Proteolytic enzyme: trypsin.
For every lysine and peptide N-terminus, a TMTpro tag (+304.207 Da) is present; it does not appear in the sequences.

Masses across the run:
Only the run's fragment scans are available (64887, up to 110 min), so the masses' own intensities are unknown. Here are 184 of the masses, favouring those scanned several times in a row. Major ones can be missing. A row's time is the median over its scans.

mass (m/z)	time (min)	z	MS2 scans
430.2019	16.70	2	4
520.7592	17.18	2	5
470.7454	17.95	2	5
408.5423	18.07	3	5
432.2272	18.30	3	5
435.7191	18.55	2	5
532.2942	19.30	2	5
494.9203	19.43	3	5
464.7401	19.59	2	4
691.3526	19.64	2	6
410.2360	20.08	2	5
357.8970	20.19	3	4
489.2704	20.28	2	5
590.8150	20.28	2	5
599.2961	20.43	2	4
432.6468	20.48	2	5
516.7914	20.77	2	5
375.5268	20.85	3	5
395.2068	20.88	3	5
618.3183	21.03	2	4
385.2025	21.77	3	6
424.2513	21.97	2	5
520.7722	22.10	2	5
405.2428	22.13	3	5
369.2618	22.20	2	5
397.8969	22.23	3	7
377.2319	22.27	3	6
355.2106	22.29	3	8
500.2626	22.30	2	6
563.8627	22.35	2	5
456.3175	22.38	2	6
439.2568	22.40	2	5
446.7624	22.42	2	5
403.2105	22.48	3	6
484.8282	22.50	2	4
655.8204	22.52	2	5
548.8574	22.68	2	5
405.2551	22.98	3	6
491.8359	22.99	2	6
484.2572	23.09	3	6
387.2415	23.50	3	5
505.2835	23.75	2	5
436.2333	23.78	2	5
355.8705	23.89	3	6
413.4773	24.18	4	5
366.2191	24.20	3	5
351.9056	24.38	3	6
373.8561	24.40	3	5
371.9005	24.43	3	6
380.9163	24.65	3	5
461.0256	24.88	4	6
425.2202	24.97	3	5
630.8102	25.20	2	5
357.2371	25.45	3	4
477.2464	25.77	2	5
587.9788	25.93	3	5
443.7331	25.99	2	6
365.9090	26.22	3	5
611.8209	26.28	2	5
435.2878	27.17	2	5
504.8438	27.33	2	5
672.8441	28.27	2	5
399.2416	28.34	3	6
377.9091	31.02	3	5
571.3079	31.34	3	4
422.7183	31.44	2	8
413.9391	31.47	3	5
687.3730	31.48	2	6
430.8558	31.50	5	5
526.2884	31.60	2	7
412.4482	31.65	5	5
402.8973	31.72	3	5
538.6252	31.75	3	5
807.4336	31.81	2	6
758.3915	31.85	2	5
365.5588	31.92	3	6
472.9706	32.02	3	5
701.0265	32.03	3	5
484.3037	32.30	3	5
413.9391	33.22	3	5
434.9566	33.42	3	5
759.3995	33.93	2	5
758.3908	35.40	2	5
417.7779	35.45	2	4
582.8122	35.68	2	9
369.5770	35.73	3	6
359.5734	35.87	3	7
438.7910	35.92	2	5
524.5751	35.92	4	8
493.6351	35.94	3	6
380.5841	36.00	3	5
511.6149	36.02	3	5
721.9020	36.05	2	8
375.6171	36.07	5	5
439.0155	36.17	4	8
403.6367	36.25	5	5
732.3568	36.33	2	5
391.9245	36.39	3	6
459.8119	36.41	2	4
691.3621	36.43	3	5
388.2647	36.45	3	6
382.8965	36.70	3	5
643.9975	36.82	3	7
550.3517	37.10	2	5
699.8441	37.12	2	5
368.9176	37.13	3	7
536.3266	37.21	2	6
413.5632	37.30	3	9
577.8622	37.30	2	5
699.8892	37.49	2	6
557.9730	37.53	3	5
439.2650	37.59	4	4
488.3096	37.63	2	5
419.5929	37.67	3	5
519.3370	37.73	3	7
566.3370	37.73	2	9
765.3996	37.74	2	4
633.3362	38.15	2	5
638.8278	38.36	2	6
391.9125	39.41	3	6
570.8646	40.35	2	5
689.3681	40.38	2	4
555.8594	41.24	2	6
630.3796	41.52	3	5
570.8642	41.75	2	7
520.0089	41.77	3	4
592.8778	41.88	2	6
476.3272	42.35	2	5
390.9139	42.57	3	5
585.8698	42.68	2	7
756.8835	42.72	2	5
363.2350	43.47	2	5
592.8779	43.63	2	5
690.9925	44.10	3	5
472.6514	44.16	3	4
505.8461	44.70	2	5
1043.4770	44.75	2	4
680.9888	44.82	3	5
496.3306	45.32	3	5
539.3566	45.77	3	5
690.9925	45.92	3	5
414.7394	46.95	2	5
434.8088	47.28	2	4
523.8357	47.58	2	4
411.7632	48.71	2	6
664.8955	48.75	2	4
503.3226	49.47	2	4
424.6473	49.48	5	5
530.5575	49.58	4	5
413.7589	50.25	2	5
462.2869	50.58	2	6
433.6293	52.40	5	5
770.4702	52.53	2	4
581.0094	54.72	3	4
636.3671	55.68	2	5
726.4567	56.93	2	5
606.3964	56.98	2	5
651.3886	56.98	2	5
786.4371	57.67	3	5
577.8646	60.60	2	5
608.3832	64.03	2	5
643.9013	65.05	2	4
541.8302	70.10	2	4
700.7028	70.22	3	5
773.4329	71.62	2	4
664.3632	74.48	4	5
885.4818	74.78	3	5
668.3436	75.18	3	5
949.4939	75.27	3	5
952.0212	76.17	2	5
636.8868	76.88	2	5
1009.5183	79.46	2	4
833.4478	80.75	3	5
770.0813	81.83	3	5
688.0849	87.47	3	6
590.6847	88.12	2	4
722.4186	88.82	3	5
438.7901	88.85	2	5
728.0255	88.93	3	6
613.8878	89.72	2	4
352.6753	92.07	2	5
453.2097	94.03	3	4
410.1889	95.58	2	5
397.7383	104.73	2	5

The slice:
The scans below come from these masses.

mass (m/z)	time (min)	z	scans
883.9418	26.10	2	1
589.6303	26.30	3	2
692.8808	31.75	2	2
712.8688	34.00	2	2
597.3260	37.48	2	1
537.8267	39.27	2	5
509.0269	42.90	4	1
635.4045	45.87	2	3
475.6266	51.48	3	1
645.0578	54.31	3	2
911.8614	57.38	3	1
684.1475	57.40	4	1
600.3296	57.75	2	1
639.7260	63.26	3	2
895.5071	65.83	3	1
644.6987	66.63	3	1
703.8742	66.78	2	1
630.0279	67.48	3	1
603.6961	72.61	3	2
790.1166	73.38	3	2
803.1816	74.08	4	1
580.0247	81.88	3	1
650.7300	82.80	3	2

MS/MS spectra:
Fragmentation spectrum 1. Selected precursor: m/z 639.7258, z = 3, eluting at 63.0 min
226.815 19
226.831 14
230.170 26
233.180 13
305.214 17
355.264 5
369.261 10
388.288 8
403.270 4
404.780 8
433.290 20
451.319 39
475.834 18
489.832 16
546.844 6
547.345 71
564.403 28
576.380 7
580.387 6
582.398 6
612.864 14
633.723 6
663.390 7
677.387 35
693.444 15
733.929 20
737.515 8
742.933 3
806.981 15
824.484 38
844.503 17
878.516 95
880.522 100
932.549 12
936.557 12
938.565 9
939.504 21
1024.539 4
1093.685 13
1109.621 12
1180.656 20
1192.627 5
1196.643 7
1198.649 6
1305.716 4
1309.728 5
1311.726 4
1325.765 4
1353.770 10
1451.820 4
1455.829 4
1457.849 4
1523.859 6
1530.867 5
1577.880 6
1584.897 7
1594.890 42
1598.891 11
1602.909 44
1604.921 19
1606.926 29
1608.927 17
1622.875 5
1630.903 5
Peaks accounted for:
  451.319 y1 +K
  564.403 y2 +L
  693.444 y3 +E
  824.484 y4 +M
  939.504 y5 +D
  1109.621 y7 +GI
  1180.656 y8 +A
  737.515 b1 +K
  369.261 b1 2+
  404.780 b2 2+ +A
  433.290 b3 2+ +G
  489.832 b4 2+ +I
  1093.685 b5 +D
  547.345 b5 2+
  612.864 b6 2+ +M
  1353.770 b7 +E
  677.387 b7 2+
  733.929 b8 2+ +L
  1325.765 a7
  633.723 precursor-H2O 3+
  305.214 cleaved tag
Sequences that fit: {"KAGIDMELK": 0.99}

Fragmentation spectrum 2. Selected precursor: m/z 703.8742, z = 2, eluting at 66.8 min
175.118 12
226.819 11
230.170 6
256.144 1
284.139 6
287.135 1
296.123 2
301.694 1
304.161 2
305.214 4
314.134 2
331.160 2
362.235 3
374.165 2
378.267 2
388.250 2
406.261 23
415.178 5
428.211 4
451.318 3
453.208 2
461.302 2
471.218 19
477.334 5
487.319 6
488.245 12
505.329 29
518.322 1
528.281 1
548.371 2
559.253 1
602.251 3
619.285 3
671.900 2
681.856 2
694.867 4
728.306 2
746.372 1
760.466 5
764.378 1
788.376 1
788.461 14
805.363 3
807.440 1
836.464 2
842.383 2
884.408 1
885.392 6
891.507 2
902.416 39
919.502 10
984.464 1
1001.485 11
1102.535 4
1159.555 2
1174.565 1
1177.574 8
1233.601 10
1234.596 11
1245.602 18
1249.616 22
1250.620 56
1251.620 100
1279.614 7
Peaks accounted for:
  175.118 y1 +R
  304.161 y2 +E
  488.245 y4 +PS
  619.285 y5 +M
  805.363 y6 +W
  902.416 y7 +P
  1001.485 y8 +V
  406.261 b1 +T
  505.329 b2 +V
  788.461 b4 +PW
  919.502 b5 +M
  287.135 y2-NH3
  374.165 y3-NH3
  471.218 y4-NH3
  884.408 y7-H2O
  885.392 y7-NH3
  984.464 y8-NH3
  487.319 b2-H2O
  378.267 a1
  477.334 a2
  760.466 a4
  891.507 a5
  694.867 precursor-H2O 2+
  296.123 int PSE-H2O
  314.134 int PSE
  415.178 int PWM
  728.306 int PWMPSE
  305.214 cleaved tag
Sequences that fit: {"TVPWMPSER": 0.99}

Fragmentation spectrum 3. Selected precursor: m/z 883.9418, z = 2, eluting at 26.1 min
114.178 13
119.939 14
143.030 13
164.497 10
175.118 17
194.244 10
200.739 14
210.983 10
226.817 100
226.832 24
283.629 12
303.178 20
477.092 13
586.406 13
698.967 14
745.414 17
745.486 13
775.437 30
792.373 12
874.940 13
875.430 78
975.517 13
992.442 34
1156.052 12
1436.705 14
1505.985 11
Peaks accounted for:
  175.118 y1 +R
  303.178 y2 +Q
  792.373 y6
  992.442 y8 +AE
  775.437 b4
  975.517 b6 +AE
  874.940 precursor-H2O 2+
  875.430 precursor-NH3 2+
Sequences that fit: {"ARQDAEMQTEQR": 0.90}

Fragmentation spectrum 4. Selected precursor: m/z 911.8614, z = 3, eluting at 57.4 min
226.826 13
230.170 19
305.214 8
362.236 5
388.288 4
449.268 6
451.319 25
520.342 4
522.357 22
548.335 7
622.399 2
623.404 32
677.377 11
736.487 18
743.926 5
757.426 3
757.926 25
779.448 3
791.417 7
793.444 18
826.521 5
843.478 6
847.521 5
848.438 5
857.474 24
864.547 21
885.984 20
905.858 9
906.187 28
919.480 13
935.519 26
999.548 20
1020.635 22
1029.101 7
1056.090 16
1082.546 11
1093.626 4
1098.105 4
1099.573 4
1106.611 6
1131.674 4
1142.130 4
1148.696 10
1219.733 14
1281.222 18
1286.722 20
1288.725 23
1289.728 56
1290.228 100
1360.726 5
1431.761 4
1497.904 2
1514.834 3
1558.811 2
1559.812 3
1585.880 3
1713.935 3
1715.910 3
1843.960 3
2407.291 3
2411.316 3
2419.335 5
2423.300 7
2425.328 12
Peaks accounted for:
  451.319 y1 +K
  522.357 y2 +A
  623.404 y3 +T
  736.487 y4 +L
  864.547 y5 +Q
  1020.635 y7 +GV
  1148.696 y8 +Q
  1219.733 y9 +A
  826.521 y10 2+ +K
  1029.101 y14 2+
  1093.626 y15 2+ +E
  362.236 b1 +G
  449.268 b2 +S
  548.335 b3 +V
  677.377 b4 +E
  791.417 b5 +N
  848.438 b6 +G
  919.480 b7 +A
  1082.546 b8 +Y
  1514.834 b9 +K
  757.926 b9 2+
  1585.880 b10 +A
  793.444 b10 2+
  1713.935 b11 +Q
  857.474 b11 2+
  885.984 b12 2+ +G
  935.519 b13 2+ +V
  999.548 b14 2+ +Q
  1056.090 b15 2+ +L
  1106.611 b16 2+ +T
  1142.130 b17 2+ +A
  847.521 y5-NH3
  1131.674 y8-NH3
  1098.105 b16-NH3 2+
  520.342 a3
  905.858 precursor-H2O 3+
  906.187 precursor-NH3 3+
  305.214 cleaved tag
Sequences that fit: {"GSVENGAYKAQGVQLTAK": 0.99}

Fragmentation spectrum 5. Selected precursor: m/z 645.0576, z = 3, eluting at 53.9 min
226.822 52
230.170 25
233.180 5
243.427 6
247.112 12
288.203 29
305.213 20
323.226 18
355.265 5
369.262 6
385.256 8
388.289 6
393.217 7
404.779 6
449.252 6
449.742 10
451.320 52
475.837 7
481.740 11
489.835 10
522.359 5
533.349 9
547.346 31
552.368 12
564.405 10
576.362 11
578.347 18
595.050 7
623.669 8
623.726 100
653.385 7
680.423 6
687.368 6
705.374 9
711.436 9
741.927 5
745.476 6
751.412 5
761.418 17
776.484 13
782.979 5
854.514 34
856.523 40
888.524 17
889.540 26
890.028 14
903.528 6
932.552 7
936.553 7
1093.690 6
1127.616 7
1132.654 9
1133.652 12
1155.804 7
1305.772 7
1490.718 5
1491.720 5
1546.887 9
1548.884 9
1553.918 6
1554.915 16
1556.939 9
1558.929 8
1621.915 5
Relative to scan 1, this peptide measures about 16.00 Da heavier. Recurring here: scan 1's b1 2+, b2 2+, b4 2+, b5, b5 2+, y1 and y2. Moved by the same mass, divided by the ion's charge: that scan's b8 2+ to 741.927.
Peaks accounted for:
  451.320 y1 +K
  564.405 y2 +L
  369.262 b1 2+ +K
  404.779 b2 2+ +A
  489.835 b4 2+ +GI
  1093.690 b5 +D
  547.346 b5 2+
  741.927 b8 2+ +M(+15.99)EL
  776.484 y4-CH4SO
  1132.654 y8-CH4SO
  1305.772 b7-CH4SO
  623.726 precursor-CH4SO 3+
  305.213 cleaved tag
  1133.652 y8-CH4SO 13C
Sequences that fit: {"KAGIDM(+15.99)ELK": 0.90}

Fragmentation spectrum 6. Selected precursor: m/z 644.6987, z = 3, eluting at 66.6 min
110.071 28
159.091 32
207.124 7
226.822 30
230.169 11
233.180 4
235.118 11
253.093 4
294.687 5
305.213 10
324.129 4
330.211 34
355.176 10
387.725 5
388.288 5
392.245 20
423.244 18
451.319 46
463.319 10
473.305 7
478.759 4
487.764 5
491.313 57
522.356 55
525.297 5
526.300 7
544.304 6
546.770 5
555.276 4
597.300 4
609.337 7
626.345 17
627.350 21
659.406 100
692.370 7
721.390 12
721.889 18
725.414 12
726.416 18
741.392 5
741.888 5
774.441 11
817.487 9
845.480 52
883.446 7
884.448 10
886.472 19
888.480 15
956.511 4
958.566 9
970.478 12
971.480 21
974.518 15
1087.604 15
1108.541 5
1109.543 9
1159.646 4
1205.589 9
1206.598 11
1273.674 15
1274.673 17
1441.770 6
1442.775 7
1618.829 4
Peaks accounted for:
  451.319 y1 +K
  522.356 y2 +A
  330.211 y3 2+ +H
  774.441 y4 +D
  387.725 y4 2+
  423.244 y5 2+ +A
  974.518 y6 +E
  487.764 y6 2+
  544.304 y7 2+ +L
  1441.770 y10 +PAW
  721.390 y10 2+
  392.245 b1 +S
  491.313 b2 +V
  659.406 b4 +PA
  845.480 b5 +W
  958.566 b6 +L
  1087.604 b7 +E
  1273.674 b9 +AD
  741.392 b11 2+ +HA
  956.511 y6-H2O
  478.759 y6-H2O 2+
  473.305 b2-H2O
  463.319 a2
  817.487 a5
  253.093 int DH
  324.129 int ADH
  355.176 int PAW
  597.300 int PAWLE
  110.071 Imm-H
  159.091 Imm-W
  305.213 cleaved tag
  721.889 y10 2+ 13C
  741.888 b11 2+ 13C
  1274.673 b9 13C
  1442.775 y10 13C
Sequences that fit: {"SVPAWLEADHAK": 0.99}

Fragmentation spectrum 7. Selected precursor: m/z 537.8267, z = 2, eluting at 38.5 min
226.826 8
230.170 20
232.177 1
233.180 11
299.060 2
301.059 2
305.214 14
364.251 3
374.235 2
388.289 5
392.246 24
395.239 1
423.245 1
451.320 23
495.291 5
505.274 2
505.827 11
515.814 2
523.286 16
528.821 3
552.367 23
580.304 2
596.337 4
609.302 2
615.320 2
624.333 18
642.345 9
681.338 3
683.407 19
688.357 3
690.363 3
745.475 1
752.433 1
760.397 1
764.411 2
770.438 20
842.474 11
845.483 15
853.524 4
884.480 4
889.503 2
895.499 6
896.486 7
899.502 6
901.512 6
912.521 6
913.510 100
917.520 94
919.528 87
Peaks accounted for: no assignments
Sequences that fit: unassigned

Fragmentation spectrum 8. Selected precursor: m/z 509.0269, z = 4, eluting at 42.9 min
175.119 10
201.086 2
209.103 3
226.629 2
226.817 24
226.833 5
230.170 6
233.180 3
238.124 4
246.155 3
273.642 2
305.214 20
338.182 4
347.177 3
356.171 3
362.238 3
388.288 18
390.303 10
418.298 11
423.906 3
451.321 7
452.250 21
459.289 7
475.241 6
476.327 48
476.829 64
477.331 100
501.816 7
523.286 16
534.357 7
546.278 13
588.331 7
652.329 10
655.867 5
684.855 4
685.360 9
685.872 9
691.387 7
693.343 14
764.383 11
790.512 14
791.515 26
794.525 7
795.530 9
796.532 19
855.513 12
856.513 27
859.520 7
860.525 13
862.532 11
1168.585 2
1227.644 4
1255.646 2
Peaks accounted for:
  175.119 y1 +R
  338.182 y2 +Y
  475.241 y3 +H
  238.124 y3 2+
  546.278 y4 +A
  273.642 y4 2+
  693.343 y5 +F
  347.177 y5 2+
  764.383 y6 +A
  655.867 y8 2+ +NK
  691.387 y9 2+ +A
  452.250 b1 +M(+15.99)
  523.286 b2 +A
  652.329 b3 +E
  459.289 b2-CH4SO
  588.331 b3-CH4SO
  305.214 cleaved tag
Sequences that fit: {"M(+15.99)AEANKAFAHYR": 0.99}

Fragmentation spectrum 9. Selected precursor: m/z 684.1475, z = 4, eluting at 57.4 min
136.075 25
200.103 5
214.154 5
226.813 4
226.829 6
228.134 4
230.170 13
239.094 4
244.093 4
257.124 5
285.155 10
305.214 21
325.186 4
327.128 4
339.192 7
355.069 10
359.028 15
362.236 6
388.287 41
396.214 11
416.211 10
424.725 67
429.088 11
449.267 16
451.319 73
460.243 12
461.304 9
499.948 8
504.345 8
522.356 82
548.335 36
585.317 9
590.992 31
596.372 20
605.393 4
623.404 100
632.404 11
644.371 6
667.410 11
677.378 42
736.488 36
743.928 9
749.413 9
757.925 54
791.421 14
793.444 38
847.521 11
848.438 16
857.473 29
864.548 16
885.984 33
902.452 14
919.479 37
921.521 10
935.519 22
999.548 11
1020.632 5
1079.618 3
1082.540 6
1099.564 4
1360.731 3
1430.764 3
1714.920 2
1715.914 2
The same neutral mass as scan 4, in a different charge state and at about the same time. Recurring here: that scan's b13 2+, b14 2+, y1, y2, y3, y4, y5 and y7.
Peaks accounted for:
  451.319 y1 +K
  522.356 y2 +A
  623.404 y3 +T
  736.488 y4 +L
  864.548 y5 +Q
  1020.632 y7 +GV
  362.236 b1 +G
  449.267 b2 +S
  548.335 b3 +V
  677.378 b4 +E
  791.421 b5 +N
  848.438 b6 +G
  919.479 b7 +A
  1082.540 b8 +Y
  757.925 b9 2+ +K
  793.444 b10 2+ +A
  857.473 b11 2+ +Q
  885.984 b12 2+ +G
  935.519 b13 2+ +V
  999.548 b14 2+ +Q
  504.345 y2-H2O
  605.393 y3-H2O
  847.521 y5-NH3
  902.452 b7-NH3
  749.413 b9-NH3 2+
  200.103 int AQ
  228.134 int VQ
  244.093 int EN
  257.124 int AQG
  285.155 int QGV
  596.372 int YK
  632.404 int KAQ
  667.410 int AYK
  136.075 Imm-Y
  305.214 cleaved tag
Sequences that fit: {"GSVENGAYKAQGVQLTAK": 0.99}

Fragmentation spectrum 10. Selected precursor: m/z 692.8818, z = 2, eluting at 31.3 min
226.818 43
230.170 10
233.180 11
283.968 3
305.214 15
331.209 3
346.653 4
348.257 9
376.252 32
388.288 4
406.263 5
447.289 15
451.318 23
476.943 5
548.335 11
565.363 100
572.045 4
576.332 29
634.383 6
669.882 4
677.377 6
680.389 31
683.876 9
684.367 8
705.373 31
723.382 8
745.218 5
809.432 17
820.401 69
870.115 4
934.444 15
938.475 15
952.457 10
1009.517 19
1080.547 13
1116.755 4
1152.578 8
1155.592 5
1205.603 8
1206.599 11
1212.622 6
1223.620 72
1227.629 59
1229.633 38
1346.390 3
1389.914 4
Peaks accounted for:
  451.318 y1 +K
  565.363 y2 +N
  680.389 y3 +N(+0.98)
  809.432 y4 +E
  938.475 y5 +E
  1009.517 y6 +A
  376.252 b1 +A
  447.289 b2 +A
  576.332 b3 +E
  705.373 b4 +E
  820.401 b5 +N(+0.98)
  934.444 b6 +N
  348.257 a1
  548.335 a3
  677.377 a4
  683.876 precursor-H2O 2+
  684.367 precursor-NH3 2+
  305.214 cleaved tag
Sequences that fit: {"AAEEN(+0.98)NK": 0.99}

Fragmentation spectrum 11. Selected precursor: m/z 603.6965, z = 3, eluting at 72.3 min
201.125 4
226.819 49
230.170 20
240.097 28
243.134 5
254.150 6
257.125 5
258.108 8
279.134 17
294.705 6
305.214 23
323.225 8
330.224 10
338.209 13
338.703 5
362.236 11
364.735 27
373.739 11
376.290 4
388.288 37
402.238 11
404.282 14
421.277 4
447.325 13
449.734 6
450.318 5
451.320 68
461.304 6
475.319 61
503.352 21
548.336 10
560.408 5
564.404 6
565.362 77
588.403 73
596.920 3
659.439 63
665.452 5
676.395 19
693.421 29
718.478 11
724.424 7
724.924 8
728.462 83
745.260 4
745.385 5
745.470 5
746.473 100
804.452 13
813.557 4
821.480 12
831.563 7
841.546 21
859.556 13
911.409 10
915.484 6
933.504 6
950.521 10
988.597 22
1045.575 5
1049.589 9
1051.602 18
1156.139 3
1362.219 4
Peaks accounted for:
  451.320 y1 +K
  565.362 y2 +N
  693.421 y3 +Q
  821.480 y4 +Q
  950.521 y5 +E
  724.424 y10 2+
  362.236 b1 +G
  475.319 b2 +I
  588.403 b3 +L
  659.439 b4 +A
  746.473 b5 +S
  859.556 b6 +I
  988.597 b7 +E
  548.336 y2-NH3
  676.395 y3-NH3
  338.703 y3-NH3 2+
  804.452 y4-NH3
  728.462 b5-H2O
  841.546 b6-H2O
  447.325 a2
  560.408 a3
  718.478 a5
  831.563 a6
  201.125 int SI
  240.097 int EQ-H2O
  243.134 int IE
  257.125 int QQ
  258.108 int EQ
  305.214 cleaved tag
  724.924 y10 2+ 13C
Sequences that fit: {"GILASIEQQNK": 0.99}

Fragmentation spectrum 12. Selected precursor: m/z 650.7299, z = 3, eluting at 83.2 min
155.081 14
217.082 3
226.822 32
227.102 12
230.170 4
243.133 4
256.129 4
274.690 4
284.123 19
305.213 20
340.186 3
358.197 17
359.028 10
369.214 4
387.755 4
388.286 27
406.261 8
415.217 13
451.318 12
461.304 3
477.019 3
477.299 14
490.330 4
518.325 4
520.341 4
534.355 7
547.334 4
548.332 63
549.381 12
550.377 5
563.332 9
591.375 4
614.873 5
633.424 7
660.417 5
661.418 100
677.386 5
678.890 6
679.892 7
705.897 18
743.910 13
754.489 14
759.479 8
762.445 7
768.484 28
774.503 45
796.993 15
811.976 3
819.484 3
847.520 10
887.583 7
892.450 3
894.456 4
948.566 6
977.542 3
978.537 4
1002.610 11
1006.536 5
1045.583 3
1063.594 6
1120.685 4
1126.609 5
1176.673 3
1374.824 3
Peaks accounted for:
  358.197 y3 +PEI
  415.217 y4 +G
  847.520 y5 +K
  948.566 y6 +T
  1063.594 y7 +D
  1176.673 y8 +L
  406.261 b1 +T
  477.299 b2 +A
  548.332 b3 +A
  661.418 b4 +I
  774.503 b5 +L
  887.583 b6 +L
  1002.610 b7 +D
  768.484 b9 2+ +TK
  796.993 b10 2+ +G
  243.133 y2-H2O
  340.186 y3-H2O
  1045.583 y7-H2O
  759.479 b9-H2O 2+
  520.341 a3
  633.424 a4
  155.081 int GP
  217.082 int DT
  227.102 int PE
  284.123 int GPE
  490.330 int KG
  534.355 int TK
  591.375 int TKG
  305.213 cleaved tag
Sequences that fit: {"TAAILLDTKGPEI": 0.99}

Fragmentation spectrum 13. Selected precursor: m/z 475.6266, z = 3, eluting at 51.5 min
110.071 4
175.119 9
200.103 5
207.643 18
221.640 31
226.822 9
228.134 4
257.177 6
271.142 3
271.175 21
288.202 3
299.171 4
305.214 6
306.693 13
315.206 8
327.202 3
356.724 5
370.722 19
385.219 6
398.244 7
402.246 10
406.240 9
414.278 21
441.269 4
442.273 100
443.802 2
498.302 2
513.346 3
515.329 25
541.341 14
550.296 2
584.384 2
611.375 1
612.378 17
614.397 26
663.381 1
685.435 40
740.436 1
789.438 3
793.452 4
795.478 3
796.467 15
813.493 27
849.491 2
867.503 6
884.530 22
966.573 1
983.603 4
Peaks accounted for:
  175.119 y1 +R
  288.202 y2 +I
  402.246 y3 +N
  515.329 y4 +I
  614.397 y5 +V
  685.435 y6 +A
  813.493 y7 +Q
  884.530 y8 +A
  983.603 y9 +V
  442.273 b1 +H
  221.640 b1 2+
  541.341 b2 +V
  271.175 b2 2+
  612.378 b3 +A
  306.693 b3 2+
  740.436 b4 +Q
  370.722 b4 2+
  406.240 b5 2+ +A
  385.219 y3-NH3
  498.302 y4-NH3
  796.467 y7-NH3
  867.503 y8-NH3
  966.573 y9-NH3
  414.278 a1
  513.346 a2
  584.384 a3
  200.103 int AQ
  228.134 int IN
  271.142 int AQA
  299.171 int VAQ
  327.202 int VIN
  110.071 Imm-H
  305.214 cleaved tag
Sequences that fit: {"HVAQAVINIR": 0.99}

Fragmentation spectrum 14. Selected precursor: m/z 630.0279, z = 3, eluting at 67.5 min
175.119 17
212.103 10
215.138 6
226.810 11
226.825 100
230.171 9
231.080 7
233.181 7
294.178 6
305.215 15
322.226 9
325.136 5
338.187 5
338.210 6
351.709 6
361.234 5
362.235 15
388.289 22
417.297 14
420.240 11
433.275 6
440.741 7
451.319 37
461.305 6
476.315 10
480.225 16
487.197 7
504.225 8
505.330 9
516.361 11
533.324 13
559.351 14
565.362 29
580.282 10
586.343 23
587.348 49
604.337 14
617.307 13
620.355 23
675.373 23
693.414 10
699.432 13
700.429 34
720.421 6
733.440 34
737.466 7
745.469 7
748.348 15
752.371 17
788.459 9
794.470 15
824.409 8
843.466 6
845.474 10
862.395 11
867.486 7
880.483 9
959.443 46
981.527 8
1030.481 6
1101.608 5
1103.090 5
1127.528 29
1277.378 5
Peaks accounted for:
  451.319 y1 +K
  565.362 y2 +N
  693.414 y3 +Q
  794.470 y4 +T
  505.330 b2 +VT
  620.355 b3 +D
  733.440 b4 +L
  880.483 b5 +M(+15.99)
  981.527 b6 +T
  305.215 cleaved tag
Sequences that fit: {"VTDLM(+15.99)TLTQNK": 0.99}

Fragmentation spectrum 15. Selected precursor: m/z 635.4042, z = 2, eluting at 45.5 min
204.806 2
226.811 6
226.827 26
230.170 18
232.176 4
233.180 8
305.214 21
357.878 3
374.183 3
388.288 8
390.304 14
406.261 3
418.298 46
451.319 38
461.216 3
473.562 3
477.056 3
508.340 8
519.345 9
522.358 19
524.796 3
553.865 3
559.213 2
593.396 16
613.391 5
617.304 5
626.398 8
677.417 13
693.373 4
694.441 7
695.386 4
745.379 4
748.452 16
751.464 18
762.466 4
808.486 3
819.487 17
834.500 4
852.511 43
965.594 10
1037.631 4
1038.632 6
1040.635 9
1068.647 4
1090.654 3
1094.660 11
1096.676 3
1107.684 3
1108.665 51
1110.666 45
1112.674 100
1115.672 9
Peaks accounted for:
  451.319 y1 +K
  522.358 y2 +A
  593.396 y3 +A
  694.441 y4 +T
  751.464 y5 +G
  852.511 y6 +T
  418.298 b1 +I
  519.345 b2 +T
  677.417 b4 +GT
  748.452 b5 +A
  819.487 b6 +A
  834.500 y6-H2O
  390.304 a1
  626.398 precursor-H2O 2+
  305.214 cleaved tag
Sequences that fit: {"ITGTAAK": 0.99}

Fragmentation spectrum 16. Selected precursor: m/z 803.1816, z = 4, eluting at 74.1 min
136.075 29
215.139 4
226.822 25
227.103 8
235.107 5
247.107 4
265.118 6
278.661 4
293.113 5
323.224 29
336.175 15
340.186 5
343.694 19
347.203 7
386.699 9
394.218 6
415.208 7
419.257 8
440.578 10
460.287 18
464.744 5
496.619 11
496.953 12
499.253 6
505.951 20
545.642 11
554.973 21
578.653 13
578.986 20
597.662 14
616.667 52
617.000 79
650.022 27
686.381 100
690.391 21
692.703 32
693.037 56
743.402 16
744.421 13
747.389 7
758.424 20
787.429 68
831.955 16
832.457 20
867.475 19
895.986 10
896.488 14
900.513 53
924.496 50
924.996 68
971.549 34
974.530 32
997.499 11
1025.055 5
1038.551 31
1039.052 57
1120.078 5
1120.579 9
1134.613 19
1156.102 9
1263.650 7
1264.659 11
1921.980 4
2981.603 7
Peaks accounted for: no assignments
Sequences that fit: no peptide assigned

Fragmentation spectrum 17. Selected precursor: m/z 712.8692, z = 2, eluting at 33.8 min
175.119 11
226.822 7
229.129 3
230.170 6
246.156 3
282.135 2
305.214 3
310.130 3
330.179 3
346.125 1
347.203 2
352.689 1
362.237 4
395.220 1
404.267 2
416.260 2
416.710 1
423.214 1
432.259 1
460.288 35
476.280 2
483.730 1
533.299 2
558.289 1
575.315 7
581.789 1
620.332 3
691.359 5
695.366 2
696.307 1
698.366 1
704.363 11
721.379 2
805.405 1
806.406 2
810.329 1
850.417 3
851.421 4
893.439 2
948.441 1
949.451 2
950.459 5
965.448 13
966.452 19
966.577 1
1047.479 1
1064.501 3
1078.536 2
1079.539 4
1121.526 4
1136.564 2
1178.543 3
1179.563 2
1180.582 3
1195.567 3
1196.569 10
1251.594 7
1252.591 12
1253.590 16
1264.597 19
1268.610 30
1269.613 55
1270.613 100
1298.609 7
Peaks accounted for:
  175.119 y1 +R
  246.156 y2 +A
  347.203 y3 +T
  460.288 y4 +L
  575.315 y5 +D
  704.363 y6 +E
  805.405 y7 +T
  949.451 y9 +GS
  362.237 b1 +G
  476.280 b2 +N
  533.299 b3 +G
  620.332 b4 +S
  721.379 b5 +T
  850.417 b6 +E
  965.448 b7 +D
  1078.536 b8 +L
  229.129 y2-NH3
  330.179 y3-NH3
  558.289 y5-NH3
  346.125 int TED
  305.214 cleaved tag
  851.421 b6 13C
Sequences that fit: {"GNGSTEDLTAR": 0.99}

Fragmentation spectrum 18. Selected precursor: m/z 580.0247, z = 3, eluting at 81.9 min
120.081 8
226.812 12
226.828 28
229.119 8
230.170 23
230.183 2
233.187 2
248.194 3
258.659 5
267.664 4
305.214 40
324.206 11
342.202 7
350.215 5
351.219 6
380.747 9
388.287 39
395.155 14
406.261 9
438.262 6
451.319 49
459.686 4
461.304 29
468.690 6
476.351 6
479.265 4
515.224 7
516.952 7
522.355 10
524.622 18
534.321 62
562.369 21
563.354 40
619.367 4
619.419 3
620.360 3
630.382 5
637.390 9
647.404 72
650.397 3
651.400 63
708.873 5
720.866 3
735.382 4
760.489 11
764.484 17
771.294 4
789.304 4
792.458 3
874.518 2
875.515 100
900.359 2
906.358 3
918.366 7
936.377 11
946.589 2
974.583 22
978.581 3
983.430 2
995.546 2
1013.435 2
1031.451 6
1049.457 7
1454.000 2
Peaks accounted for:
  451.319 y1 +K
  651.400 y3 +AE
  764.484 y4 +I
  978.581 y6 +DV
  406.261 b1 +T
  534.321 b2 +Q
  647.404 b3 +L
  760.489 b4 +I
  875.515 b5 +D
  974.583 b6 +V
  630.382 b3-NH3
  946.589 a6
  229.119 int ID
  342.202 int LID
  305.214 cleaved tag
Sequences that fit: {"TQLIDVIAEK": 0.99}

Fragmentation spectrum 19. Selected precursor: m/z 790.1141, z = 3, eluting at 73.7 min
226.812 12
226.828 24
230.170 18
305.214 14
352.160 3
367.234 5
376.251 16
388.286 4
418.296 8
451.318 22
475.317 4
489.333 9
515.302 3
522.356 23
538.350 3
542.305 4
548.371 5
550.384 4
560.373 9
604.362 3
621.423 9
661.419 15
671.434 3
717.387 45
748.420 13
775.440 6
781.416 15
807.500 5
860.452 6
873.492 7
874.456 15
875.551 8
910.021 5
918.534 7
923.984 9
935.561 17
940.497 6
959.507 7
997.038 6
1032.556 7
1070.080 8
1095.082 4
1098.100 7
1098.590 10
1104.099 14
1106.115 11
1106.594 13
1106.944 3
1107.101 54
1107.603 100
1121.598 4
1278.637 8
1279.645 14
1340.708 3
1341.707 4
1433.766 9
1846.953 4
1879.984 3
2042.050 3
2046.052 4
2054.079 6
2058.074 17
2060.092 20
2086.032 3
Peaks accounted for:
  451.318 y1 +K
  522.356 y2 +A
  621.423 y3 +V
  807.500 y4 +W
  935.561 y5 +Q
  748.420 y10 2+
  1879.984 y14
  940.497 y14 2+
  997.038 y15 2+ +I
  376.251 b1 +A
  489.333 b2 +I
  560.373 b3 +A
  661.419 b4 +T
  873.492 b6 +PD
  515.302 b7 2+ +R
  1433.766 b11
  717.387 b11 2+
  781.416 b12 2+ +Q
  874.456 b13 2+ +W
  1846.953 b14 +V
  923.984 b14 2+
  959.507 b15 2+ +A
  918.534 y5-NH3
  542.305 b8-NH3 2+
  305.214 cleaved tag
Sequences that fit: {"AIATPDRAAFDQWVAK": 0.99}

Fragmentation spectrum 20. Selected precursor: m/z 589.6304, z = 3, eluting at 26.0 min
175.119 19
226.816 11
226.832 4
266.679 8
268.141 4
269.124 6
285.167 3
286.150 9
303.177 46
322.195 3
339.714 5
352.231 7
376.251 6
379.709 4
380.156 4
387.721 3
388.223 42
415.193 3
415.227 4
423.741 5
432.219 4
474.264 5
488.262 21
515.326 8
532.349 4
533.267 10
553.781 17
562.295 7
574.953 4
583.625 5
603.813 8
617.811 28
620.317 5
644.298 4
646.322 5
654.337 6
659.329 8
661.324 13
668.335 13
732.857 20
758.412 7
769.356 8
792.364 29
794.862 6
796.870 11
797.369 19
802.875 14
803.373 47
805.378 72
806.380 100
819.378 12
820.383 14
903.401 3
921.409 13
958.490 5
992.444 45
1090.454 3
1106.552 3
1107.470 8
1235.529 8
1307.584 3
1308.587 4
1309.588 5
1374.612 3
Same neutral mass as scan 3, in a different charge state and at about the same time. Recurring here: that scan's y1, y2, y6 and y8.
Peaks accounted for:
  175.119 y1 +R
  303.177 y2 +Q
  432.219 y3 +E
  533.267 y4 +T
  661.324 y5 +Q
  792.364 y6 +M
  921.409 y7 +E
  992.444 y8 +A
  1107.470 y9 +D
  1235.529 y10 +Q
  376.251 b1 +A
  532.349 b2 +R
  266.679 b2 2+
  388.223 b4 2+ +QD
  423.741 b5 2+ +A
  488.262 b6 2+ +E
  1106.552 b7 +M
  553.781 b7 2+
  617.811 b8 2+ +Q
  668.335 b9 2+ +T
  732.857 b10 2+ +E
  285.167 y2-H2O
  286.150 y2-NH3
  415.193 y3-NH3
  644.298 y5-NH3
  903.401 y7-H2O
  1090.454 y9-NH3
  1374.612 y11-NH3
  515.326 b2-NH3
  322.195 b3-NH3 2+
  758.412 b4-NH3
  379.709 b4-NH3 2+
  415.227 b5-NH3 2+
  958.490 b6-NH3
  659.329 b9-H2O 2+
  583.625 precursor-H2O 3+
Sequences that fit: {"ARQDAEMQTEQR": 0.99}

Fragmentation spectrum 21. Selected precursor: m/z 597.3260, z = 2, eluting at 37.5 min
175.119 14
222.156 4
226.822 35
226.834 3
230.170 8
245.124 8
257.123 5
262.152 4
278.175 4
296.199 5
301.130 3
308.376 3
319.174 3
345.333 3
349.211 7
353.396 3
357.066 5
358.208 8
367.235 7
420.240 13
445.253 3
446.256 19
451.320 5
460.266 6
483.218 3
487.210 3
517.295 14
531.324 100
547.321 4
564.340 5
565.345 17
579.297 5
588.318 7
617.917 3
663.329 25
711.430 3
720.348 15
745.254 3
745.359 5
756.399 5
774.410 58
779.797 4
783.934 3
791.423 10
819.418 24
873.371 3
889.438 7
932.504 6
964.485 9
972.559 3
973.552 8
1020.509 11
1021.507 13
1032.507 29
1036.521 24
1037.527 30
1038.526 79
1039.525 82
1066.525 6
Peaks accounted for:
  175.119 y1 +R
  262.152 y2 +S
  531.324 y5 +GVI
  774.410 y8 +GAD
  420.240 b1 +D
  663.329 b4 +GAD
  720.348 b5 +G
  819.418 b6 +V
  932.504 b7 +I
  245.124 y2-NH3
  358.208 y3-NH3
  756.399 y8-H2O
  791.423 a6
  588.318 precursor-H2O 2+
Sequences that fit: {"DGADGVISR": 0.99}

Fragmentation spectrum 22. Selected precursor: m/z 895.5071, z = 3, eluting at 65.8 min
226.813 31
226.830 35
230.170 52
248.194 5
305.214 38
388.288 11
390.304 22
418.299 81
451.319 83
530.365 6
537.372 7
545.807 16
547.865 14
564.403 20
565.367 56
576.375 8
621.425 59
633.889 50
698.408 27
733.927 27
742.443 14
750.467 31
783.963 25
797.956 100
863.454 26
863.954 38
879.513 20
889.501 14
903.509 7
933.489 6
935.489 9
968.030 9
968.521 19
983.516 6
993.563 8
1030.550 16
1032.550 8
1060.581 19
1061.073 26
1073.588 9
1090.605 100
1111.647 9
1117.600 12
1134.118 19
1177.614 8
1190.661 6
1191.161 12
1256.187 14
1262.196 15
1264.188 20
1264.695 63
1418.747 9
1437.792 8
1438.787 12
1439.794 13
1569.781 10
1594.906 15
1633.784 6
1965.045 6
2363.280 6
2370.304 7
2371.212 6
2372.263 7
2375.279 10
Peaks accounted for:
  451.319 y1 +K
  564.403 y2 +L
  621.425 y3 +G
  750.467 y4 +E
  879.513 y5 +E
  993.563 y6 +N
  1090.605 y7 +P
  545.807 y7 2+
  1418.747 y10 +EAQ
  1060.581 y14 2+
  1134.118 y15 2+ +F
  418.299 b1 +I
  565.367 b2 +F
  547.865 b4 2+ +PK
  576.375 b5 2+ +G
  633.889 b6 2+ +D
  698.408 b7 2+ +E
  733.927 b8 2+ +A
  1594.906 b9 +Q
  797.956 b9 2+
  903.509 b11 2+ +PN
  968.030 b12 2+ +E
  1032.550 b13 2+ +E
  1117.600 b15 2+ +GL
  1073.588 y7-NH3
  390.304 a1
  537.372 a2
  889.501 precursor-H2O 3+
  530.365 int PK
  305.214 cleaved tag
Sequences that fit: {"IFPKGDEAQPNEEGLK": 0.99}

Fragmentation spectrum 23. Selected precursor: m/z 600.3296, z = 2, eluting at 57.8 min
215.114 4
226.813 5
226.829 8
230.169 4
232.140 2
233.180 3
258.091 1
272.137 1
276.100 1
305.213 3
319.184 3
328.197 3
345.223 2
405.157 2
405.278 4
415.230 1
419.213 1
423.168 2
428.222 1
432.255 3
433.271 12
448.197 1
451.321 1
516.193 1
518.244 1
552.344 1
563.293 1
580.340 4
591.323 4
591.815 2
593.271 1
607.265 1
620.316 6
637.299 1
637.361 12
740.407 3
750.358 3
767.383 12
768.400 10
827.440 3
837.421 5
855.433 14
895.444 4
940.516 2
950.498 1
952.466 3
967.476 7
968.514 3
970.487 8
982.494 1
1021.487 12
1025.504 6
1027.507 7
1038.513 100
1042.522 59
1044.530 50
Peaks accounted for:
  232.140 y2 +GR
  345.223 y3 +I
  432.255 y4 +S
  563.293 y5 +M
  620.316 y6 +G
  767.383 y7 +F
  433.271 b1 +Q
  580.340 b2 +F
  637.361 b3 +G
  768.400 b4 +M
  855.433 b5 +S
  968.514 b6 +I
  215.114 y2-NH3
  328.197 y3-NH3
  415.230 y4-NH3
  750.358 y7-NH3
  837.421 b5-H2O
  950.498 b6-H2O
  405.278 a1
  552.344 a2
  740.407 a4
  827.440 a5
  940.516 a6
  591.323 precursor-H2O 2+
  591.815 precursor-NH3 2+
  258.091 int GMS-H2O
  276.100 int GMS
  423.168 int FGMS
  305.213 cleaved tag
Sequences that fit: {"QFGMSIGR": 0.99}

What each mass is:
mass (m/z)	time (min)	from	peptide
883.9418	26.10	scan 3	ARQDAEMQTEQR
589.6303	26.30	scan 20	ARQDAEMQTEQR
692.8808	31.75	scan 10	AAEEN(+0.98)NK
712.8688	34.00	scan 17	GNGSTEDLTAR
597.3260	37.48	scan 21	DGADGVISR
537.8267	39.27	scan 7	unknown
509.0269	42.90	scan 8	M(+15.99)AEANKAFAHYR
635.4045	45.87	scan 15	ITGTAAK
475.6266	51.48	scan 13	HVAQAVINIR
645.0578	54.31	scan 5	KAGIDM(+15.99)ELK
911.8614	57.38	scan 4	GSVENGAYKAQGVQLTAK
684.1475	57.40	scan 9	GSVENGAYKAQGVQLTAK
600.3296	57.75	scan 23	QFGMSIGR
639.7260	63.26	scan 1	KAGIDMELK
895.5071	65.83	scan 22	IFPKGDEAQPNEEGLK
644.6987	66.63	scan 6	SVPAWLEADHAK
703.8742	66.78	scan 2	TVPWMPSER
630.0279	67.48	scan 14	VTDLM(+15.99)TLTQNK
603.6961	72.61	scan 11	GILASIEQQNK
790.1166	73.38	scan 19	AIATPDRAAFDQWVAK
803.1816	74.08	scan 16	unknown
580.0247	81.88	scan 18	TQLIDVIAEK
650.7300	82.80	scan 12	TAAILLDTKGPEI